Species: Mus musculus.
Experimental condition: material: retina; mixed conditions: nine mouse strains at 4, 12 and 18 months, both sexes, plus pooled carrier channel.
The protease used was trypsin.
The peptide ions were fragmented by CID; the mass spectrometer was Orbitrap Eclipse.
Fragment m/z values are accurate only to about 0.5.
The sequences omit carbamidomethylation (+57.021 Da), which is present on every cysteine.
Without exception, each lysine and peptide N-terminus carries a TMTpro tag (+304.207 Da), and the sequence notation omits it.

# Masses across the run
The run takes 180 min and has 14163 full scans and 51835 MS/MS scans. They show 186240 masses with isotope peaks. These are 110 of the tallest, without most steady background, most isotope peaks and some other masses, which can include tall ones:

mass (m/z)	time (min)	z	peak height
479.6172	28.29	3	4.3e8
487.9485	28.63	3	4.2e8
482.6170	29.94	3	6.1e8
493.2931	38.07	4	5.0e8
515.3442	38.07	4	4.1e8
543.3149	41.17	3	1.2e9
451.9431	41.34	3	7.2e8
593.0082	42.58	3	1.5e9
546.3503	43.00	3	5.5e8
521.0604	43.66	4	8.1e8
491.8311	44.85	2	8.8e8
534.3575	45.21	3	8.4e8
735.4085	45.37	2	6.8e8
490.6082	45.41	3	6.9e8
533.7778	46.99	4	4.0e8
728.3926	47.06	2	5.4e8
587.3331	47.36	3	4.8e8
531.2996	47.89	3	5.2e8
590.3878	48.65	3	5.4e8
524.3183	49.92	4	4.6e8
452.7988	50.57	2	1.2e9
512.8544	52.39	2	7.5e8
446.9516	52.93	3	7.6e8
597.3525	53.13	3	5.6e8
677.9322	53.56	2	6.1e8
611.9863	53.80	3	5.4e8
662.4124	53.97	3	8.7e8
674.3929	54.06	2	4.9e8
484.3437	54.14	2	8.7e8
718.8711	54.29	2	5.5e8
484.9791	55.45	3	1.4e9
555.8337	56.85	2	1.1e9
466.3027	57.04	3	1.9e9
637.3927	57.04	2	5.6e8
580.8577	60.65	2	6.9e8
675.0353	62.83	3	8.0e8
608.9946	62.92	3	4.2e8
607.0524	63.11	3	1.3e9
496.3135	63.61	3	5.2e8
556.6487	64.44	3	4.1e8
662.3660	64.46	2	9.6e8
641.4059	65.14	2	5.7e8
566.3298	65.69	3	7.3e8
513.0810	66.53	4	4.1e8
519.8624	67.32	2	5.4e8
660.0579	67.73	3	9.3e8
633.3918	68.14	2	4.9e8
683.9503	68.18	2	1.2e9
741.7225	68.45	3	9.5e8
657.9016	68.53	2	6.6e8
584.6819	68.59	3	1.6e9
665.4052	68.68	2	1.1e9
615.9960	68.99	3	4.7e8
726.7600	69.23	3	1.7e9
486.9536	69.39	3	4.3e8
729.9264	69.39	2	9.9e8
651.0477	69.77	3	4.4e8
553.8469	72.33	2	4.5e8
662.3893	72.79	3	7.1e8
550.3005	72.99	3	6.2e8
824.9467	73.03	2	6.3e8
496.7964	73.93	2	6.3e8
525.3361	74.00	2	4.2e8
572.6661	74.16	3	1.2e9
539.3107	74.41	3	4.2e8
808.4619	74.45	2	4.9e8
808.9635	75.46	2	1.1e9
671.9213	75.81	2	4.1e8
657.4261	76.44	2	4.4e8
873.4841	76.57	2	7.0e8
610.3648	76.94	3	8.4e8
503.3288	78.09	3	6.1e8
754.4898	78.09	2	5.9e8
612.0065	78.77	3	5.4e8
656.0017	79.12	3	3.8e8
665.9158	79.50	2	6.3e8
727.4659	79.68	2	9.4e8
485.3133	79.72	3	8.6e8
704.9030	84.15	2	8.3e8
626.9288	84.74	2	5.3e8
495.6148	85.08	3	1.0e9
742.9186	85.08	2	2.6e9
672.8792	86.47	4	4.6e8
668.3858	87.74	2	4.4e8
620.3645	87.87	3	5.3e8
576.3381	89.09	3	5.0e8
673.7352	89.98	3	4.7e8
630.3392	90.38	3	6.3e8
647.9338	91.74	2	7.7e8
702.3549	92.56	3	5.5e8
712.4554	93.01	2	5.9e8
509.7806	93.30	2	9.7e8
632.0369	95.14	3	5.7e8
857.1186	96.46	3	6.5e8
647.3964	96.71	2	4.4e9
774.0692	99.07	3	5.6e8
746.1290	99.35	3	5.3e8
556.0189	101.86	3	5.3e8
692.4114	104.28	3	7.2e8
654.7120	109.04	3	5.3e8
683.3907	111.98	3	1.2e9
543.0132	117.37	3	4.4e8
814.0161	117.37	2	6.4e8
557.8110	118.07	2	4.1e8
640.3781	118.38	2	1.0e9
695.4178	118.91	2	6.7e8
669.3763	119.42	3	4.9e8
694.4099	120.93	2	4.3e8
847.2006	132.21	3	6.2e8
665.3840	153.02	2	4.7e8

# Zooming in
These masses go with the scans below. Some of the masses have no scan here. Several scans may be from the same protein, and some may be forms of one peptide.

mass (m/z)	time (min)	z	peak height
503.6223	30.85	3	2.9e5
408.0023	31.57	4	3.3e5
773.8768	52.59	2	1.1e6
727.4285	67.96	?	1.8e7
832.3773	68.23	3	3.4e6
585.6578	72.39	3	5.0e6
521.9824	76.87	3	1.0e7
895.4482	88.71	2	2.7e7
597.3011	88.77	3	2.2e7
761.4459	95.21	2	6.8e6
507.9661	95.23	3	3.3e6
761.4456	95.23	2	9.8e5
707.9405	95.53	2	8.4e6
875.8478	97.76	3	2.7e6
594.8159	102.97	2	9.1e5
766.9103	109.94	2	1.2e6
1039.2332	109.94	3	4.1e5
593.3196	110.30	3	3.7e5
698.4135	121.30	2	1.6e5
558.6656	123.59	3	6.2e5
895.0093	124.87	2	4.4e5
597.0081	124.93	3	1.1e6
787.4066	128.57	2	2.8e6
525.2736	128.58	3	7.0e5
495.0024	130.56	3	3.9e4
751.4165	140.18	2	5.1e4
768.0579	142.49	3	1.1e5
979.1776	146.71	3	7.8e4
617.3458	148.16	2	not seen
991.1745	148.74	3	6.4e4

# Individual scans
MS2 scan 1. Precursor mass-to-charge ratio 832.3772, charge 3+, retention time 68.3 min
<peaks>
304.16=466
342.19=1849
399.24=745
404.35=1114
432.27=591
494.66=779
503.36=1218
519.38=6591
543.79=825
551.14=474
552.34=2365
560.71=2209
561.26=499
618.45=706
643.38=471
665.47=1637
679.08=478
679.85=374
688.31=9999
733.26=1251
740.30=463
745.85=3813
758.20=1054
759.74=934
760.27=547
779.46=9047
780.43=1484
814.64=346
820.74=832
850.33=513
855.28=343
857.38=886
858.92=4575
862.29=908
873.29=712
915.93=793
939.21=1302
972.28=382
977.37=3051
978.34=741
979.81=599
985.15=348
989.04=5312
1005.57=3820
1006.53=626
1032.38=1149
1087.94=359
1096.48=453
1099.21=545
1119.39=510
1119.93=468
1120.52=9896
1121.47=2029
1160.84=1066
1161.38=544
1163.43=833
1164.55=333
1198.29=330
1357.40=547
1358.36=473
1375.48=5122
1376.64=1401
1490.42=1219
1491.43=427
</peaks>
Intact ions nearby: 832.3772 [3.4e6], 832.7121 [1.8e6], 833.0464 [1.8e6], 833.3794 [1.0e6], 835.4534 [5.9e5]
Potential peptides:
* VFNNPEDPDGEDEDVSQER | very high
Source protein: ABC-type organic anion transporter ABCA8A (Abca8a, Q8K442)
Peak labels: 304.16 y2 +ER; 432.27 y3 +Q; 519.38 y4 +S; 618.45 y5 +V; 733.26 y6 +D; 862.29 y7 +E; 977.37 y8 +D; 1163.43 y10 +GE; 1375.48 y12 +PD; 688.31 y12++; 1490.42 y13 +D; 745.85 y13++; 858.92 y15++ +PE; 915.93 y16++ +N; 404.35 b1 +V; 665.47 b3 +FN; 779.46 b4 +N; 1005.57 b6 +PE; 503.36 b6++; 1120.52 b7 +D; 560.71 b7++; 759.74 b11++; 939.21 b14++ +DED; 989.04 b15++ +V; 1032.38 b16++ +S; 1096.48 b17++ +Q; 1160.84 b18++ +E; 780.43 b4 isotope; 978.34 y8 isotope; 1006.53 b6 isotope; 1121.47 b7 isotope; 1164.55 y10 isotope; 1376.64 y12 isotope; 1491.43 y13 isotope

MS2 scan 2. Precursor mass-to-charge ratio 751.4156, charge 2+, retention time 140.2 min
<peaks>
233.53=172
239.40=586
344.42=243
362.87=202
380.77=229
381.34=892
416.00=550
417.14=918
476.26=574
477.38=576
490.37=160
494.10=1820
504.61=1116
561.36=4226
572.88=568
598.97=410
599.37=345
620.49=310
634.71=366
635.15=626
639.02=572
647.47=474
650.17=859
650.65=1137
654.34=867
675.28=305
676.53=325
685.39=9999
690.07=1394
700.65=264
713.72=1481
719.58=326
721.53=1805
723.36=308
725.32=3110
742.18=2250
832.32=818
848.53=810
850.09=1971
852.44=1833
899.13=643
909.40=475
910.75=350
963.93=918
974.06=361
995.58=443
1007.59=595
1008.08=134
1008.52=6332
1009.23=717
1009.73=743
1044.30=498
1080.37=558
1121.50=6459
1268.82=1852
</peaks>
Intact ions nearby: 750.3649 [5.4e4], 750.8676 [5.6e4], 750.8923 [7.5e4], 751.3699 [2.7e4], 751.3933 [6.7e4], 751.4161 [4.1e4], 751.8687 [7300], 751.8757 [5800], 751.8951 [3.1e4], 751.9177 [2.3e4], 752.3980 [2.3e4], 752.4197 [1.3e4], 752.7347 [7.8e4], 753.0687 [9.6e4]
Potential peptides:
* FSDVVGVIFTN | very high
Source protein: ABC-type organic anion transporter ABCA8A (Abca8a, Q8K442)
Peak labels: 381.34 y3 +FTN; 494.10 y4 +I; 650.17 y6 +GV; 848.53 y8 +VV; 654.34 b3 +FSD; 852.44 b5 +VV; 909.40 b6 +G; 1008.52 b7 +V; 1121.50 b8 +I; 1268.82 b9 +F; 476.26 y4-H2O; 725.32 a4; 742.18 p-H2O++

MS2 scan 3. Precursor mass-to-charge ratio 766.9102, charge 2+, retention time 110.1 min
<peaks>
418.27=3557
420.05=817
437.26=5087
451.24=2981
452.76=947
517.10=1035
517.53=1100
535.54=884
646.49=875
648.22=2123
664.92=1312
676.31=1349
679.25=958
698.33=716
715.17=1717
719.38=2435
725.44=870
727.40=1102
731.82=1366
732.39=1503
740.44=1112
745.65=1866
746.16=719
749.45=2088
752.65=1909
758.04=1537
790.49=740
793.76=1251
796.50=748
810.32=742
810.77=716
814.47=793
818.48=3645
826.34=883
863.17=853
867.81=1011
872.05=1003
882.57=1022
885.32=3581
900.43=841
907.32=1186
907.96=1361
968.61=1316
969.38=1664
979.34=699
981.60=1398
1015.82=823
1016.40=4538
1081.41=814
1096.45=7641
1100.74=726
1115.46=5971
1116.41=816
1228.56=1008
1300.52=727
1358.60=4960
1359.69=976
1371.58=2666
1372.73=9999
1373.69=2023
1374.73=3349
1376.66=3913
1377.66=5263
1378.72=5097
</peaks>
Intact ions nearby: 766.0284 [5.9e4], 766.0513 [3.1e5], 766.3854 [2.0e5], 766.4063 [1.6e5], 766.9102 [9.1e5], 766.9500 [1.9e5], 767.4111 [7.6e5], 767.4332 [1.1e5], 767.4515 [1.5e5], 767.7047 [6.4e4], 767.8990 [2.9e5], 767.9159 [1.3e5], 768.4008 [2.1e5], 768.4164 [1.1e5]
Potential peptides:
* LVMAVYDFDR | very high
Source protein: Synaptotagmin-1 (Syt1, P46096) (or a close relative)
Peak labels: 437.26 y3 +FDR; 715.17 y5 +YD; 814.47 y6 +V; 885.32 y7 +A; 1016.40 y8 +M; 1115.46 y9 +V; 418.27 b1 +L; 648.22 b3 +VM; 719.38 b4 +A; 818.48 b5 +V; 981.60 b6 +Y; 1096.45 b7 +D; 1358.60 b9 +FD; 698.33 y5-NH3; 790.49 a5; 758.04 p-H2O++; 1116.41 y9 isotope; 1359.69 b9 isotope

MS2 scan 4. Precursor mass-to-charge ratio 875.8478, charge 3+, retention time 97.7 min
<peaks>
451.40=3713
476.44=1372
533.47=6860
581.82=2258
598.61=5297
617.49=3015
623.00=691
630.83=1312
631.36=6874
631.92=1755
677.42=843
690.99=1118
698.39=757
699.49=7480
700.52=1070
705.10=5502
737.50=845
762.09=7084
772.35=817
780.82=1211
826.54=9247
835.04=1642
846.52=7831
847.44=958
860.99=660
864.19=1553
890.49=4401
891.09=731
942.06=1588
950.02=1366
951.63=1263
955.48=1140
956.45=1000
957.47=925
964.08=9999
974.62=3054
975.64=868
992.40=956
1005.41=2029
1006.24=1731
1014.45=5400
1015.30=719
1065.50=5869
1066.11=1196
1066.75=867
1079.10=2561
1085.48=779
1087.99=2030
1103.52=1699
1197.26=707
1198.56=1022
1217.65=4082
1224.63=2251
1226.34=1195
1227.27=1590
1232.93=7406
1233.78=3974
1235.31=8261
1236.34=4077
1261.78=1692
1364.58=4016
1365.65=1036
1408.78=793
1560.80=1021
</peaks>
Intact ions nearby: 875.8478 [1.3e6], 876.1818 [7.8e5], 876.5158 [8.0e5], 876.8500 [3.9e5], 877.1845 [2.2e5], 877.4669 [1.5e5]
Potential peptides:
* KTLNPVFNEQFTFK | very high
Source protein: Synaptotagmin-1 (Syt1, P46096)
Peak labels: 451.40 y1 +K; 598.61 y2 +F; 699.49 y3 +T; 846.52 y4 +F; 974.62 y5 +Q; 1103.52 y6 +E; 1217.65 y7 +N; 1560.80 y10 +PVF; 780.82 y10++; 737.50 b1 +K; 951.63 b3 +TL; 476.44 b3++; 533.47 b4++ +N; 581.82 b5++ +P; 1261.78 b6 +V; 631.36 b6++; 1408.78 b7 +F; 705.10 b7++; 762.09 b8++ +N; 826.54 b9++ +E; 890.49 b10++ +Q; 964.08 b11++ +F; 1014.45 b12++ +T; 1087.99 b13++ +F; 1085.48 y6-H2O; 1079.10 b13-H2O++; 700.52 y3 isotope; 847.44 y4 isotope; 975.64 y5 isotope

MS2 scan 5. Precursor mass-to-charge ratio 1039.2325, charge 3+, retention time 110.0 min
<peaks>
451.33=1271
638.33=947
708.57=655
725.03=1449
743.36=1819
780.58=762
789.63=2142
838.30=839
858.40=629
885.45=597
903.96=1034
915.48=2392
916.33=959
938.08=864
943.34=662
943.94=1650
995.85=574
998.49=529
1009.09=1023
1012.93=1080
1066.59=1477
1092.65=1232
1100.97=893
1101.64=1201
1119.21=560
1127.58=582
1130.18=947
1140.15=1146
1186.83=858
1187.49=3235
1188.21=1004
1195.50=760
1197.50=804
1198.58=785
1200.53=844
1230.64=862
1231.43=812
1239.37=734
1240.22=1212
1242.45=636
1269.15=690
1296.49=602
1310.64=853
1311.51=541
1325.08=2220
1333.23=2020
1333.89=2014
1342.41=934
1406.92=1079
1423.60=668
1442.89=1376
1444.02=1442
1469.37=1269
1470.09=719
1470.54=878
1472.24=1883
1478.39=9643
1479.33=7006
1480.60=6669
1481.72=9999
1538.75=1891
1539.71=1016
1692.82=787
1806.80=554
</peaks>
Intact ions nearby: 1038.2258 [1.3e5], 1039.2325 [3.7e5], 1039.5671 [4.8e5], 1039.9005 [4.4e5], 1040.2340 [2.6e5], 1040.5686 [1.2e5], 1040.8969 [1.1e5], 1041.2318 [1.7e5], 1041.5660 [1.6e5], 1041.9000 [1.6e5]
Potential peptides:
* YGISLCQAILDETKGDYEK | very high
Source protein: Annexin A1 (Anxa1, P10107)
Peak labels: 451.33 y1 +K; 743.36 y3 +YE; 858.40 y4 +D; 915.48 y5 +G; 725.03 y7++ +TK; 789.63 y8++ +E; 1692.82 y9 +D; 903.96 y10++ +L; 995.85 y12++ +AI; 1296.49 y17++; 638.33 b3 +YGI; 838.30 b5 +SL; 998.49 b6 +C; 1197.50 b8 +QA; 1310.64 b9 +I; 1423.60 b10 +L; 1538.75 b11 +D; 885.45 b13++ +ET; 1100.97 b14++ +K; 1187.49 b16++ +GD; 1269.15 b17++ +Y; 1333.23 b18++ +E; 1230.64 y16-H2O++; 916.33 y5 isotope; 1311.51 b9 isotope; 1539.71 b11 isotope

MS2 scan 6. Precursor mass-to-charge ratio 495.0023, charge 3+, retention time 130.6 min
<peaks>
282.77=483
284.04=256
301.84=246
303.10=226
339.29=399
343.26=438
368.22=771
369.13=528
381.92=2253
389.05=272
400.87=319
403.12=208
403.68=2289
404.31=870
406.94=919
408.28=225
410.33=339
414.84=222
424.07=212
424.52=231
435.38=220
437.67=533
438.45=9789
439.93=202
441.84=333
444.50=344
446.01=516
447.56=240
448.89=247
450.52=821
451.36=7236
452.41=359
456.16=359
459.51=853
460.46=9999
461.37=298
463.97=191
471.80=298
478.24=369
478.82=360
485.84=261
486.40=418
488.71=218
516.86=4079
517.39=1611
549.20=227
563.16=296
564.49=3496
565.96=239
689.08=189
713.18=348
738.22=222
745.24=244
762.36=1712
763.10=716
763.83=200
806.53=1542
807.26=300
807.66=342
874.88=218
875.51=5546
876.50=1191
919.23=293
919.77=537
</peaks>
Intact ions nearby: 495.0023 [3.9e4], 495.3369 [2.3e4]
Potential peptides:
* FVLAALLK | high
Source protein: HECT-type E3 ubiquitin transferase (Herc1, E9PZP8)
Peak labels: 451.36 y1 +K; 564.49 y2 +L; 806.53 b5; 403.68 b5++; 919.77 b6 +L; 460.46 b6++; 516.86 b7++ or y7++

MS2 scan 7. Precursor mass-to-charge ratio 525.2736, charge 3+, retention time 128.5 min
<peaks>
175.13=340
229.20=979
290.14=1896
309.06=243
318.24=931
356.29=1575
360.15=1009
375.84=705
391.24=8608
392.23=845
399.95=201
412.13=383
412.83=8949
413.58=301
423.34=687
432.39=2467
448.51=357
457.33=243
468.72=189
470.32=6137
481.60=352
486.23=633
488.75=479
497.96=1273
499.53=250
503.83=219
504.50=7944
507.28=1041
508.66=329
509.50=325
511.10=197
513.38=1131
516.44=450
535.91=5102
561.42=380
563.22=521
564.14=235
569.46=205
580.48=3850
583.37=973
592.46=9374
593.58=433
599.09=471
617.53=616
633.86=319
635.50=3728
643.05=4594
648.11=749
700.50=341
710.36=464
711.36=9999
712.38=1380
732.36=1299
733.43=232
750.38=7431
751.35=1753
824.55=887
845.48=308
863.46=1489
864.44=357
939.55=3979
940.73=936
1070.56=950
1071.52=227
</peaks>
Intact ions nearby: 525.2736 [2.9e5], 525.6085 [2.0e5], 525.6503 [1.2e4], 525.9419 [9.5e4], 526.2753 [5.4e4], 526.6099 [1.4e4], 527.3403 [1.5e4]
Potential peptides:
* FGAMLDMLTDR | very high
Source protein: CDP-diacylglycerol--inositol 3-phosphatidyltransferase (Cdipt, Q8VDP6)
Peak labels: 175.13 y1 +R; 290.14 y2 +D; 391.24 y3 +T; 504.50 y4 +L; 635.50 y5 +M; 318.24 y5++; 750.38 y6 +D; 375.84 y6++; 863.46 y7 +L; 432.39 y7++; 497.96 y8++ +M; 580.48 b3 +FGA; 711.36 b4 +M; 356.29 b4++; 824.55 b5 +L; 412.83 b5++; 939.55 b6 +D; 470.32 b6++; 1070.56 b7 +M; 535.91 b7++; 592.46 b8++ +L; 643.05 b9++ +T; 700.50 b10++ +D; 486.23 y4-H2O; 732.36 y6-H2O; 845.48 y7-H2O; 488.75 y8-H2O++; 583.37 b8-H2O++; 633.86 b9-H2O++; 392.23 y3 isotope; 712.38 b4 isotope; 733.43 y6-H2O isotope; 751.35 y6 isotope; 864.44 y7 isotope; 940.73 b6 isotope; 1071.52 b7 isotope

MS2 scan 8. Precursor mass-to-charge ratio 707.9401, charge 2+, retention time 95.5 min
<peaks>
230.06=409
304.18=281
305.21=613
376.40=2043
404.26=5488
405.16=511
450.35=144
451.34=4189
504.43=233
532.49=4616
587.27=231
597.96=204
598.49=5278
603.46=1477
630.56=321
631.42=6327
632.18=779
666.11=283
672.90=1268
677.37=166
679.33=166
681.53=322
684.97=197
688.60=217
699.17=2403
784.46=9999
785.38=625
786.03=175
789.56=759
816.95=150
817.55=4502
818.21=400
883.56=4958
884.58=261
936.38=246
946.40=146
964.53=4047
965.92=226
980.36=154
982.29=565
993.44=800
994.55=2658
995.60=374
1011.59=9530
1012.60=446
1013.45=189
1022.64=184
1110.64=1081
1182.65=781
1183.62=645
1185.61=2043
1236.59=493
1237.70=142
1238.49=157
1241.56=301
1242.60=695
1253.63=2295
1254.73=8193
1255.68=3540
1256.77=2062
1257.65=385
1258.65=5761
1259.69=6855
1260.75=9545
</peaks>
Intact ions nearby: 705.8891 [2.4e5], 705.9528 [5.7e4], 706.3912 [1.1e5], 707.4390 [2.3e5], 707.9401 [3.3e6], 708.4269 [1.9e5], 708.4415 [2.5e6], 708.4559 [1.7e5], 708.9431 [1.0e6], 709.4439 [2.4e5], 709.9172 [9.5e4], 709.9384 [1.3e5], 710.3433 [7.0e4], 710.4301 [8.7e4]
Potential peptides: no peptide assigned

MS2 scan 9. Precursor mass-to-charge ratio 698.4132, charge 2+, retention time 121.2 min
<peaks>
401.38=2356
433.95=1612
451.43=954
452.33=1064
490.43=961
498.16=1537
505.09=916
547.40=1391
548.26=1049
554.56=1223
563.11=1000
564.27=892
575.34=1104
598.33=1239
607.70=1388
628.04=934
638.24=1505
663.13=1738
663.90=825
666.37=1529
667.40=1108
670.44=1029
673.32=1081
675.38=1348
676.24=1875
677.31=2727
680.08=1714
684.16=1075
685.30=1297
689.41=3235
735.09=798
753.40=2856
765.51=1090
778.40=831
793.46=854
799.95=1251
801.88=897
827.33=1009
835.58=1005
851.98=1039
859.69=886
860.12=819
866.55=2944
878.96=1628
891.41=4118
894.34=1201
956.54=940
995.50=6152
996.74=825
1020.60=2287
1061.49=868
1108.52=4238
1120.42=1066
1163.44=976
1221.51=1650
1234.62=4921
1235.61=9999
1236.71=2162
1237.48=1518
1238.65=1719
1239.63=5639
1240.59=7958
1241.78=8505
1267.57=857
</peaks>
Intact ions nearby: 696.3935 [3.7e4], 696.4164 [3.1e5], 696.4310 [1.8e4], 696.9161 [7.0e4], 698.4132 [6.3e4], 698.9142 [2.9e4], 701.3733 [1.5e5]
Potential peptides:
* AETFLELLR | very high
Source protein: Structure-specific endonuclease subunit SLX4 (Slx4, Q6P1D7)
Peak labels: 401.38 y3 +LLR; 891.41 y7; 1020.60 y8 +E; 505.09 b2 +AE; 753.40 b4 +TF; 866.55 b5 +L; 995.50 b6 +E; 1108.52 b7 +L; 1221.51 b8 +L; 735.09 b4-H2O; 689.41 p-H2O++

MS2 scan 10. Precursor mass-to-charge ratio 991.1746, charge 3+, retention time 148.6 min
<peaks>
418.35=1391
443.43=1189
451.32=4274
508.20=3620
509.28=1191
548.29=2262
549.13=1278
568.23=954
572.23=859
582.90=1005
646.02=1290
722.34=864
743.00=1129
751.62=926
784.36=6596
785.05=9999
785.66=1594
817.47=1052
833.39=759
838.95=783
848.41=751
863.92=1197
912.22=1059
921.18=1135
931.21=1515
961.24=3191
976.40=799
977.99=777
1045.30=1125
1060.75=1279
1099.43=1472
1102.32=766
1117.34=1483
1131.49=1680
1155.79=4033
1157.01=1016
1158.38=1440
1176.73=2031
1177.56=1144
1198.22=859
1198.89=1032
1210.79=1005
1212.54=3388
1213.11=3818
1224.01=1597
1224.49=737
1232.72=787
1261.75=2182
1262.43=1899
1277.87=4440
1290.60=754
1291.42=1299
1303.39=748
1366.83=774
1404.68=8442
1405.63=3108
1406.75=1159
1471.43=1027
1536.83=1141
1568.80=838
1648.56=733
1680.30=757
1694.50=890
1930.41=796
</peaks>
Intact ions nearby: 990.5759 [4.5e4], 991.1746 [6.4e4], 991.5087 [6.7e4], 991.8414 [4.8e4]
Potential peptides:
* IPDWCSLNNPPLEMMFDVGK | high
Source protein: Actin-related protein 10 (Actr10, Q9QZB7)
Peak labels: 451.32 y1 +K; 508.20 y2 +G; 722.34 y4 +DV; 1131.49 y7 +MMF; 784.36 y11++; 1277.87 y19++; 418.35 b1 +I; 976.40 b5; 1176.73 b7 +SL; 1290.60 b8 +N; 646.02 b8++; 1404.68 b9 +N; 751.62 b10++ +P; 921.18 b13++ +PLE; 1232.72 b18++; 912.22 b13-H2O++; 509.28 y2 isotope; 1177.56 b7 isotope; 1405.63 b9 isotope

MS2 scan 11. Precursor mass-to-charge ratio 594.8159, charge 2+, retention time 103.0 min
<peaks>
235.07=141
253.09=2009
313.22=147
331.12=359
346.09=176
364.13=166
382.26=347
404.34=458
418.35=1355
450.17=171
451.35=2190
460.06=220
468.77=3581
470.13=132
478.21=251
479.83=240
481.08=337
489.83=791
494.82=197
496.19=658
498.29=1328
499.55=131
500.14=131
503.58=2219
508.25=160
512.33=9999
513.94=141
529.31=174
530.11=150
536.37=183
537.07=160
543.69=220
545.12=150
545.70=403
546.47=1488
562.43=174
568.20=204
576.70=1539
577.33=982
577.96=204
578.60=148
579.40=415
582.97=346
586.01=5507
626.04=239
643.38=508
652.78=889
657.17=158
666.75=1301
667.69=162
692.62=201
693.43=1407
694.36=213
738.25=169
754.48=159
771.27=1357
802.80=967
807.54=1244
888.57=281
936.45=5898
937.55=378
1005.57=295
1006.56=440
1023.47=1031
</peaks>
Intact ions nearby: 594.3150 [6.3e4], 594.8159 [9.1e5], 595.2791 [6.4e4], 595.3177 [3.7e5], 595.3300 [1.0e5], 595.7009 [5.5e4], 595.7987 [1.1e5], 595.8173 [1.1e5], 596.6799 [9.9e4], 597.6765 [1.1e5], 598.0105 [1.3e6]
Potential peptides:
* IQFNESF | very high
Source protein: Cytochrome c oxidase subunit 4 isoform 1, mitochondrial (Cox4i1, P19783)
Peak labels: 253.09 y2 +SF; 382.26 y3 +E; 496.19 y4 +N; 643.38 y5 +F; 771.27 y6 +Q; 418.35 b1 +I; 546.47 b2 +Q; 693.43 b3 +F; 807.54 b4 +N; 936.45 b5 +E; 1023.47 b6 +S; 478.21 y4-H2O; 1005.57 b6-H2O; 1006.56 b6-NH3; 586.01 p-H2O++; 694.36 b3 isotope; 937.55 b5 isotope

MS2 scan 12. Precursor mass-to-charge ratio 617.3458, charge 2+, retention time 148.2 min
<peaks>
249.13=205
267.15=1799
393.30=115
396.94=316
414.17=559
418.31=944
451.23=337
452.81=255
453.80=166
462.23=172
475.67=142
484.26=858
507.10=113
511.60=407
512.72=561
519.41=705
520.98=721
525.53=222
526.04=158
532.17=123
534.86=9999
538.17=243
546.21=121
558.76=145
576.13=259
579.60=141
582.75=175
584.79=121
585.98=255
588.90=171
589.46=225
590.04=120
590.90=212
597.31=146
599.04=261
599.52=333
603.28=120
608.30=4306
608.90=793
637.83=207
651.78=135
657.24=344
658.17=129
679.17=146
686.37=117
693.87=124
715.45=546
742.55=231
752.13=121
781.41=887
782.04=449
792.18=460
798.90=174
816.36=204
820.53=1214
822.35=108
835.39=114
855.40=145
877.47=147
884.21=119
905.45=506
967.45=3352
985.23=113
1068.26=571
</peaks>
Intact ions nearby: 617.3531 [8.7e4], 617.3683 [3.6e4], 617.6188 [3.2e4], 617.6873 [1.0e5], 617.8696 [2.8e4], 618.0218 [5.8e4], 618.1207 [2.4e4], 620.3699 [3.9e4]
Potential peptides: no peptide assigned

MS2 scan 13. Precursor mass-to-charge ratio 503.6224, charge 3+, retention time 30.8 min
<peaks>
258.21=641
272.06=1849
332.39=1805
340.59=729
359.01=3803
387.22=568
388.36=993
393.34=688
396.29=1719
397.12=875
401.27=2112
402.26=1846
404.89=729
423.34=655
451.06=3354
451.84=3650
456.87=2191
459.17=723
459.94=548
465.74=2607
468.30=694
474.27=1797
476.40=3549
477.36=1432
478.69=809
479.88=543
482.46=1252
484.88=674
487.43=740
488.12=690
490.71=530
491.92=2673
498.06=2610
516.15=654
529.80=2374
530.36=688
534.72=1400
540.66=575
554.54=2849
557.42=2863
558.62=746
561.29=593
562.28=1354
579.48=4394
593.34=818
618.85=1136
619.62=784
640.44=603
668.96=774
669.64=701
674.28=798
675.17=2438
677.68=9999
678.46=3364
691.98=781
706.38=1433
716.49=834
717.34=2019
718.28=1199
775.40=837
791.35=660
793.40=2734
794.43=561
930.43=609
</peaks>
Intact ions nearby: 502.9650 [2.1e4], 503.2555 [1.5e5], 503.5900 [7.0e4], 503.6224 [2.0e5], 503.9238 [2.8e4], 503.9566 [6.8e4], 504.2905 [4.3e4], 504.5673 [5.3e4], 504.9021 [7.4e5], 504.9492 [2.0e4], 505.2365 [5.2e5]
Potential peptides:
* CQLSHQK | very high
Source protein: Kinectin (Ktn1, Q61595)
Peak labels: 451.06 y1 +K; 579.48 y2 +Q; 716.49 y3 +H; 359.01 y3++; 593.34 b2 +CQ; 706.38 b3 +L; 793.40 b4 +S; 930.43 b5 +H; 465.74 b5++; 529.80 b6++ +Q; 562.28 y2-NH3; 775.40 b4-H2O; 388.36 b4-H2O++; 456.87 b5-H2O++; 794.43 b4 isotope

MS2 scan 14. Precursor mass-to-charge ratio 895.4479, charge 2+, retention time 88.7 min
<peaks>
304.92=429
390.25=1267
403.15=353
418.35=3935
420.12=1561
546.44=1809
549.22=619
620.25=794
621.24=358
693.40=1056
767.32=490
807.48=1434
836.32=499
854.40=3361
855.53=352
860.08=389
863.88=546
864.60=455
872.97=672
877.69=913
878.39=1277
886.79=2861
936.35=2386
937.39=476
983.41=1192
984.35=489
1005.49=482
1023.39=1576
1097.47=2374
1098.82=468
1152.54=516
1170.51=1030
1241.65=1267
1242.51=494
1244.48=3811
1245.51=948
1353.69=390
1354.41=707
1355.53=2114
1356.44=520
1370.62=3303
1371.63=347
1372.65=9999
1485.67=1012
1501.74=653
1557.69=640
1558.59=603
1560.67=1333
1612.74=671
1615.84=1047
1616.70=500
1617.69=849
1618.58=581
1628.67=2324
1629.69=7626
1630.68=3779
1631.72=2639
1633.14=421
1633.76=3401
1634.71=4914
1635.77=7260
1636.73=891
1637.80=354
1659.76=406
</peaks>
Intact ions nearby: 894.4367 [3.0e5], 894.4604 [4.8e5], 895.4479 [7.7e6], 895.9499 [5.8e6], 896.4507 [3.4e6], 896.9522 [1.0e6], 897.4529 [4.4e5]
Compared with scan 11, the neutral mass is about 601.26 Da heavier. Recurring here: that scan's b1, b2, b3, b4, b5 and b6. Shifted by that mass: that scan's y2 to 854.40 (y7 here), y3 to 983.41 (y8 here), y4 to 1097.47 (y9 here), y5 to 1244.48 (y10 here), y6 to 1372.65 (y11 here).
Potential peptides:
* IQFNESFAEMNR | very high
Source protein: Cytochrome c oxidase subunit 4 isoform 1, mitochondrial (Cox4i1, P19783)
Peak labels: 420.12 y3 +MNR; 549.22 y4 +E; 620.25 y5 +A; 767.32 y6 +F; 854.40 y7 +S; 983.41 y8 +E; 1097.47 y9 +N; 1244.48 y10 +F; 1372.65 y11 +Q; 418.35 b1 +I; 546.44 b2 +Q; 693.40 b3 +F; 807.48 b4 +N; 936.35 b5 +E; 1023.39 b6 +S; 1170.51 b7 +F; 1241.65 b8 +A; 1370.62 b9 +E; 1501.74 b10 +M; 1615.84 b11 +N; 403.15 y3-NH3; 836.32 y7-H2O; 1355.53 y11-NH3; 1005.49 b6-H2O; 1152.54 b7-H2O; 1353.69 b9-NH3; 390.25 a1; 886.79 p-H2O++; 621.24 y5 isotope; 855.53 y7 isotope; 937.39 b5 isotope; 984.35 y8 isotope; 1242.51 b8 isotope; 1245.51 y10 isotope; 1356.44 y11-NH3 isotope; 1371.63 b9 isotope; 1616.70 b11 isotope

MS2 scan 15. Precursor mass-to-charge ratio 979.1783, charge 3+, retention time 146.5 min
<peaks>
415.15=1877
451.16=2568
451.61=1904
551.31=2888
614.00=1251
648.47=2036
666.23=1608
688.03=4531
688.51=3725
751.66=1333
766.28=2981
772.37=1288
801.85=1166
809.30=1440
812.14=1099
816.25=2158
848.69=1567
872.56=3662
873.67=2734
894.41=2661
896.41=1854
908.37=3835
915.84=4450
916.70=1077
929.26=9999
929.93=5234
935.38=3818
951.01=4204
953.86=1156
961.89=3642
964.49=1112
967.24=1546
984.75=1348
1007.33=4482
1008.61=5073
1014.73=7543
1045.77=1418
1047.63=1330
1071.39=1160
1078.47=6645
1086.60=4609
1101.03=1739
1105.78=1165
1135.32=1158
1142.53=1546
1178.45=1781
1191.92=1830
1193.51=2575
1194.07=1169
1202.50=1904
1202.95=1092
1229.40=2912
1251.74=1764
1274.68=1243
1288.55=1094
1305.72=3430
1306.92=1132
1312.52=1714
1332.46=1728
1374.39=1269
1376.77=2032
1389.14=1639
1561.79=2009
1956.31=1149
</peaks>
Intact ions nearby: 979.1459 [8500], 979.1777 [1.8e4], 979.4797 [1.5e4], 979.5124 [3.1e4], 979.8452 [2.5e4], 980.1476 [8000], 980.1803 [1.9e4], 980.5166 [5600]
Potential peptides:
* IDDFIHSLEQQNIALEVDAFGTR | very high
Source protein: ABC-type organic anion transporter ABCA8A (Abca8a, Q8K442)
Peak labels: 551.31 y5; 666.23 y6 +D; 894.41 y8 +EV; 1007.33 y9 +L; 1078.47 y10 +A; 1305.72 y12 +NI; 1561.79 y14 +QQ; 1014.73 y18++; 1071.39 y19++ +I; 1202.50 y21++ +DF; 801.85 y21+++; 648.47 b3 +IDD; 908.37 b5 +FI; 1045.77 b6 +H; 688.03 b9++ +SLE; 816.25 b11++ +QQ; 929.26 b13++ +NI; 772.37 y14-H2O++; 1306.92 y12 isotope

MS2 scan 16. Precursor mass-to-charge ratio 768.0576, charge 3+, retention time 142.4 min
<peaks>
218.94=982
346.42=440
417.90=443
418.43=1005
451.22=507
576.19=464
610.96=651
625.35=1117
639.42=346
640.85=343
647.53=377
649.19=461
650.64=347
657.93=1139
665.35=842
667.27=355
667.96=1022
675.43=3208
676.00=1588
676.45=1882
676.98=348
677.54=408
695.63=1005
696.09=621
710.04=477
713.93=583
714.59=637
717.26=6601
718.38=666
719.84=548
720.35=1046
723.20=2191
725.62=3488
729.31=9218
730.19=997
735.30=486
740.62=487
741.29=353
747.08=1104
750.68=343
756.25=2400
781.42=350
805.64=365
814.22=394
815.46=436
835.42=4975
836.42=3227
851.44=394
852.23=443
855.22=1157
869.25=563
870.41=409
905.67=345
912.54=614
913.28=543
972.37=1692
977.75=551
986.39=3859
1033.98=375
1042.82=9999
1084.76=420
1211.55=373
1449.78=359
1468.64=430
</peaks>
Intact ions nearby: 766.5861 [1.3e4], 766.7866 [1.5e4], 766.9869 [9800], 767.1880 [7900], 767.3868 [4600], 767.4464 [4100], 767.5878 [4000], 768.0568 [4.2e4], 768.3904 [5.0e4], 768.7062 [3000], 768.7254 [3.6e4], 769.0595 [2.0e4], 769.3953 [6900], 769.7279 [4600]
Potential peptides:
* LTGVCPQCNVQFDFLTV | high
Source protein: ABC-type organic anion transporter ABCA8A (Abca8a, Q8K442)
Peak labels: 218.94 y2 +TV; 741.29 y6; 869.25 y7 +Q; 675.43 b4; 835.42 b5 +C; 610.96 b8++ +PQC; 667.96 b9++ +N; 717.26 b10++ +V; 781.42 b11++ +Q; 855.22 b12++ +F; 912.54 b13++ +D; 986.39 b14++ +F; 1042.82 b15++ +L; 851.44 y7-H2O; 418.43 b1 or b5++; 836.42 b5 isotope

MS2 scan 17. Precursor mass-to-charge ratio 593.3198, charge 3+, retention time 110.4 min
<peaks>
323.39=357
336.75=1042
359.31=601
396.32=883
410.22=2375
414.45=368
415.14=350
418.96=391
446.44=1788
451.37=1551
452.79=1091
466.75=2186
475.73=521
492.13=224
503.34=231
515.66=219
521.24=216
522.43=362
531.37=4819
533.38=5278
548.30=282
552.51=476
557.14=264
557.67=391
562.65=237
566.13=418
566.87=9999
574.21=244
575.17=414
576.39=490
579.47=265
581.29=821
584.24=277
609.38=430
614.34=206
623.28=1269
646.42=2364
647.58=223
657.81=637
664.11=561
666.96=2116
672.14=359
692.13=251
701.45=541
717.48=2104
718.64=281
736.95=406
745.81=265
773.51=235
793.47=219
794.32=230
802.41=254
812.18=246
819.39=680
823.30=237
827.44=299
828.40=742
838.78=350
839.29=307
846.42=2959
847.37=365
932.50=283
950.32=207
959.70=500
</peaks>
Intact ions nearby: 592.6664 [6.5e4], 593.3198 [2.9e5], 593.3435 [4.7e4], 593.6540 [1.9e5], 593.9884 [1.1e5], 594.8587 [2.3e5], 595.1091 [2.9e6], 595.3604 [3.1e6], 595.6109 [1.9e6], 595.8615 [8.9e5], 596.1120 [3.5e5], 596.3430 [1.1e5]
Potential peptides:
* HDDFLEAISSALR | very high
Source protein: HEAT repeat-containing protein 3 (Heatr3, Q8BQM4)
Peak labels: 446.44 y4; 533.38 y5 +S; 646.42 y6 +I; 717.48 y7 +A; 846.42 y8 +E; 959.70 y9 +L; 336.75 b3++ +HDD; 819.39 b4 +F; 410.22 b4++; 932.50 b5 +L; 466.75 b5++; 531.37 b6++ +E; 566.87 b7++ +A; 623.28 b8++ +I; 666.96 b9++ +S; 647.58 y6 isotope; 718.64 y7 isotope; 847.37 y8 isotope

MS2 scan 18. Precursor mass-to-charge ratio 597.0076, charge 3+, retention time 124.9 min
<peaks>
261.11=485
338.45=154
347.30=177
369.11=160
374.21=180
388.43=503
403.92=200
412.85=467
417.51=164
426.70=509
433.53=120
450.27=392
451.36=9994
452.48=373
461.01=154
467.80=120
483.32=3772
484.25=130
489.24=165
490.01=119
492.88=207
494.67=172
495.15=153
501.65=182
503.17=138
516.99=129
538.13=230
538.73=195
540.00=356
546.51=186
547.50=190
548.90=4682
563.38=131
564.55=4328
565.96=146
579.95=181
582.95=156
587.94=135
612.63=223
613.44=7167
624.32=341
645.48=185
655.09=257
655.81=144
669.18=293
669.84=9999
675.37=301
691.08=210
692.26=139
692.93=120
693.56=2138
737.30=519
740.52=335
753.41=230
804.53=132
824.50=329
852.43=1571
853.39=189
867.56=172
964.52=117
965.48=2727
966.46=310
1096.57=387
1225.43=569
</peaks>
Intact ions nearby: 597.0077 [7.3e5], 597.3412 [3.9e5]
Potential peptides:
* DGFIDLMELK | very high
Source protein: EF-hand domain-containing protein D2 (Efhd2, Q9D8Y0) (or a close relative)
Peak labels: 451.36 y1 +K; 564.55 y2 +L; 693.56 y3 +E; 824.50 y4 +M; 412.85 y4++; 624.32 b3 +DGF; 737.30 b4 +I; 852.43 b5 +D; 426.70 b5++; 965.48 b6 +L; 483.32 b6++; 1096.57 b7 +M; 548.90 b7++; 613.44 b8++ +E; 669.84 b9++ +L; 675.37 y3-H2O; 540.00 b7-H2O++; 452.48 y1 isotope; 853.39 b5 isotope; 966.46 b6 isotope

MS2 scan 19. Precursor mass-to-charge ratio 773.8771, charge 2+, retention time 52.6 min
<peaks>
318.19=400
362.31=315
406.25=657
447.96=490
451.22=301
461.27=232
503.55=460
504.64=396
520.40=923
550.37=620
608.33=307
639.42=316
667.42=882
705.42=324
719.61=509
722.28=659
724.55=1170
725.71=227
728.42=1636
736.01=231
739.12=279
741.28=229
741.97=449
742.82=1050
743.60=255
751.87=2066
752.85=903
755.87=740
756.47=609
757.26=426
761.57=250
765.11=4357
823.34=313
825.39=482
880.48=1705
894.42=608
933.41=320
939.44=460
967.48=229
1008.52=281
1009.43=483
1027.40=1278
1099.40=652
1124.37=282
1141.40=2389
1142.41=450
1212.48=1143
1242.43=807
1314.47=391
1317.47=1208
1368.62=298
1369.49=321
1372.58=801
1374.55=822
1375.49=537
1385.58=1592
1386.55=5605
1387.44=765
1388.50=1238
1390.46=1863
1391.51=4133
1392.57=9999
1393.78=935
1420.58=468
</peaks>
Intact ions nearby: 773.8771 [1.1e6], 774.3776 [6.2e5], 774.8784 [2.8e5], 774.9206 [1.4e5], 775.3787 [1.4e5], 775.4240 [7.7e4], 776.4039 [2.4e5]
Potential peptides:
* TNFGTNCICR | very high
Source protein: Protein BUD31 homolog (Bud31, Q6PGH1)
Peak labels: 608.33 y4; 722.28 y5 +N; 823.34 y6 +T; 880.48 y7 +G; 1027.40 y8 +F; 1141.40 y9 +N; 406.25 b1 +T; 520.40 b2 +N; 667.42 b3 +F; 724.55 b4 +G; 825.39 b5 +T; 939.44 b6 +N; 1099.40 b7 +C; 1212.48 b8 +I; 1372.58 b9 +C; 318.19 y2-NH3; 705.42 y5-NH3; 1009.43 y8-H2O; 1124.37 y9-NH3; 639.42 a3; 765.11 p-H2O++; 725.71 b4 isotope; 1142.41 y9 isotope

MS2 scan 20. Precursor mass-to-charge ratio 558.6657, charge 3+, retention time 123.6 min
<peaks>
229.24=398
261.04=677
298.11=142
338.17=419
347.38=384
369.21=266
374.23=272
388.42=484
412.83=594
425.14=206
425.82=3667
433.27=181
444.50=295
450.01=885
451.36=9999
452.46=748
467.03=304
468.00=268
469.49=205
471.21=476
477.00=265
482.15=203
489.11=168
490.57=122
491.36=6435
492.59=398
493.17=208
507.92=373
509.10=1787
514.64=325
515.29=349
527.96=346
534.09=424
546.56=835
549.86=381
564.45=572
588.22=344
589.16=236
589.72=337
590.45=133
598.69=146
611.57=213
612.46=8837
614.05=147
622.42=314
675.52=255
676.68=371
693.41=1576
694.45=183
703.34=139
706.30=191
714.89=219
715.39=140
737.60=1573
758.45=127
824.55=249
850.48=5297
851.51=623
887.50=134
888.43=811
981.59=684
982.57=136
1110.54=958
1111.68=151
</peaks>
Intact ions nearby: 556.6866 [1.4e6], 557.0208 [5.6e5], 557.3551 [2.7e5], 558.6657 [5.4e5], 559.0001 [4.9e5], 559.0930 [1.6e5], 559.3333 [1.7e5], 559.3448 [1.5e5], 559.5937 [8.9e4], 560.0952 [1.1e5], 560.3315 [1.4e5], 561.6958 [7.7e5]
Potential peptides:
* GFIDLMELK | low
* GFLDIMEIK | low
Mass alone cannot separate the I and L versions.
Source protein: EF-hand domain-containing protein D2 (Efhd2, Q9D8Y0) (or a close relative)
Peak labels for the leading candidate: 451.36 y1 +K; 564.45 y2 +L; 693.41 y3 +E; 347.38 y3++; 824.55 y4 +M; 412.83 y4++; 469.49 y5++ +L; 622.42 b3 +GFI; 737.60 b4 +D; 369.21 b4++; 850.48 b5 +L; 425.82 b5++; 981.59 b6 +M; 491.36 b6++; 1110.54 b7 +E; 612.46 b8++ +L; 675.52 y3-H2O; 452.46 y1 isotope; 694.45 y3 isotope; 851.51 b5 isotope; 982.57 b6 isotope; 1111.68 b7 isotope

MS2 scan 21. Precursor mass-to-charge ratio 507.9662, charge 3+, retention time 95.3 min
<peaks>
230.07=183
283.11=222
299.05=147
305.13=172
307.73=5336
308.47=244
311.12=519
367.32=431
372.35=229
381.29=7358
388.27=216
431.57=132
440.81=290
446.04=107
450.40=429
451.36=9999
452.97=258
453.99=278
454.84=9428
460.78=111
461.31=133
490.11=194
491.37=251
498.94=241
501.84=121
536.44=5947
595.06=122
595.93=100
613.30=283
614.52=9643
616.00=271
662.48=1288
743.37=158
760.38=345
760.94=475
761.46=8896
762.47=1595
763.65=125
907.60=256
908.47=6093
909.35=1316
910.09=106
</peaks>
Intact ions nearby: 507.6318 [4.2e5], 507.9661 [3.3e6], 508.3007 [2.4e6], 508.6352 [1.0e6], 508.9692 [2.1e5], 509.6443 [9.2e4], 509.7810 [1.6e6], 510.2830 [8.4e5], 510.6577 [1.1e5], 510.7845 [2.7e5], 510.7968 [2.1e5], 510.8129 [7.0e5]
Potential peptides:
* IEDVFYK | high
Source protein: Serine/arginine-rich splicing factor 1 (Srsf1, Q6PDM2)
Peak labels: 451.36 y1 +K; 614.52 y2 +Y; 307.73 y2++; 662.48 b3 +IED; 381.29 b4++ +V; 908.47 b5 +F; 454.84 b5++; 536.44 b6++ +Y; 761.46 y3 or b4; 909.35 b5 isotope

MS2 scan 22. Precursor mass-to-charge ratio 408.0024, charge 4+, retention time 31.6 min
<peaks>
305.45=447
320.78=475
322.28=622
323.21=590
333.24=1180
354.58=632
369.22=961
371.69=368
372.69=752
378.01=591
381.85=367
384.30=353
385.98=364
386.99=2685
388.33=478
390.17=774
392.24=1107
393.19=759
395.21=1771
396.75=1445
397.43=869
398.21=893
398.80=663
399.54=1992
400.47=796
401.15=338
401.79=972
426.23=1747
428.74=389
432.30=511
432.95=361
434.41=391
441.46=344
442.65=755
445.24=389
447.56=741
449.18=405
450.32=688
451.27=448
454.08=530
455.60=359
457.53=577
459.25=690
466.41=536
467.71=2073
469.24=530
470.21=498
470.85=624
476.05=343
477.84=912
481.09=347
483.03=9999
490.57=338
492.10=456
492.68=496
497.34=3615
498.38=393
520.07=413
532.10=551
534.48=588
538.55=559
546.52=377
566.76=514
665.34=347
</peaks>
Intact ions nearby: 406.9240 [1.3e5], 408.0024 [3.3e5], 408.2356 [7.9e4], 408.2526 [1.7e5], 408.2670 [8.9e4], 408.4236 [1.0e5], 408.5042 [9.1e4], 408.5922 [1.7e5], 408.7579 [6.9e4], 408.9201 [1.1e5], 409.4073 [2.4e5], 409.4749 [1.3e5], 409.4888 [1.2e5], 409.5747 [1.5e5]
Potential peptides:
* KLNPAANHR | high
Source protein: Glycerophosphodiester phosphodiesterase 1 (Gde1, Q9JL56)
Peak labels: 426.23 y3 +NHR; 497.34 y4 +A; 665.34 y6 +PA; 333.24 y6++; 369.22 b1++ +K; 483.03 b3++ +LN; 498.38 y4 isotope

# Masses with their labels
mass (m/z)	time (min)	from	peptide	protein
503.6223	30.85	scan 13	CQLSHQK	Ktn1
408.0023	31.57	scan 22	KLNPAANHR	Gde1
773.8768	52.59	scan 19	TNFGTNCICR	Bud31
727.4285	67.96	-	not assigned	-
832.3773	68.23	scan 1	VFNNPEDPDGEDEDVSQER	Abca8a
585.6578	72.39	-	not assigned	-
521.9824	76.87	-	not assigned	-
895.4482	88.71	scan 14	IQFNESFAEMNR	Cox4i1
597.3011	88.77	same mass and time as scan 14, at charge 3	IQFNESFAEMNR	Cox4i1
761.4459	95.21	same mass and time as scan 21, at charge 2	IEDVFYK	Srsf1
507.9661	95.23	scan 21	IEDVFYK	Srsf1
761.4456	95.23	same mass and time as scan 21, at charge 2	IEDVFYK	Srsf1
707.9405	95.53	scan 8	not assigned	-
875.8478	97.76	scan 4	KTLNPVFNEQFTFK	Syt1
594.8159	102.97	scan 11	IQFNESF	Cox4i1
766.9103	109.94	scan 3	LVMAVYDFDR	Syt1 (or a close relative)
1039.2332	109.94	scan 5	YGISLCQAILDETKGDYEK	Anxa1
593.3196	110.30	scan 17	HDDFLEAISSALR	Heatr3
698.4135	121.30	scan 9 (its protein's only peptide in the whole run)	AETFLELLR	Slx4 (rests on one peptide)
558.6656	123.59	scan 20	GFIDLMELK (I or L uncertain)	Efhd2 (or a close relative)
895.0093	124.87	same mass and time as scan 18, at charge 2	DGFIDLMELK	Efhd2 (or a close relative)
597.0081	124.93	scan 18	DGFIDLMELK	Efhd2 (or a close relative)
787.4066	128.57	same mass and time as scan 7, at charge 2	FGAMLDMLTDR	Cdipt
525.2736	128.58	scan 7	FGAMLDMLTDR	Cdipt
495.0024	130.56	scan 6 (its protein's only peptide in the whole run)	FVLAALLK	Herc1 (rests on one peptide)
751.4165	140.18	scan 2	FSDVVGVIFTN	Abca8a
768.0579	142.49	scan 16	LTGVCPQCNVQFDFLTV	Abca8a
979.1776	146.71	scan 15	IDDFIHSLEQQNIALEVDAFGTR	Abca8a
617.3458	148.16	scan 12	not assigned	-
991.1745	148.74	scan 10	IPDWCSLNNPPLEMMFDVGK	Actr10

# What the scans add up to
- Scans 1, 2, 15 and 16: 4 peptides of ABC-type organic anion transporter ABCA8A (Abca8a, Q8K442). These scans cover residues 121-131, 557-573, 923-945 and 1243-1261 of its 1620 residues.
- Scans 3 and 4: 2 peptides of Synaptotagmin-1 (Syt1, P46096). These scans cover residues 200-213 and 224-233 of its 421 residues. 1 of the peptides could also come from a close relative.
- Scans 11 and 14: 2 peptides of Cytochrome c oxidase subunit 4 isoform 1, mitochondrial (Cox4i1, P19783). These scans cover residues 84-95 of its 169 residues.
- Scans 18 and 20: 2 peptides of EF-hand domain-containing protein D2 (Efhd2, Q9D8Y0). These scans cover residues 109-118 of its 240 residues. Each could also come from a close relative.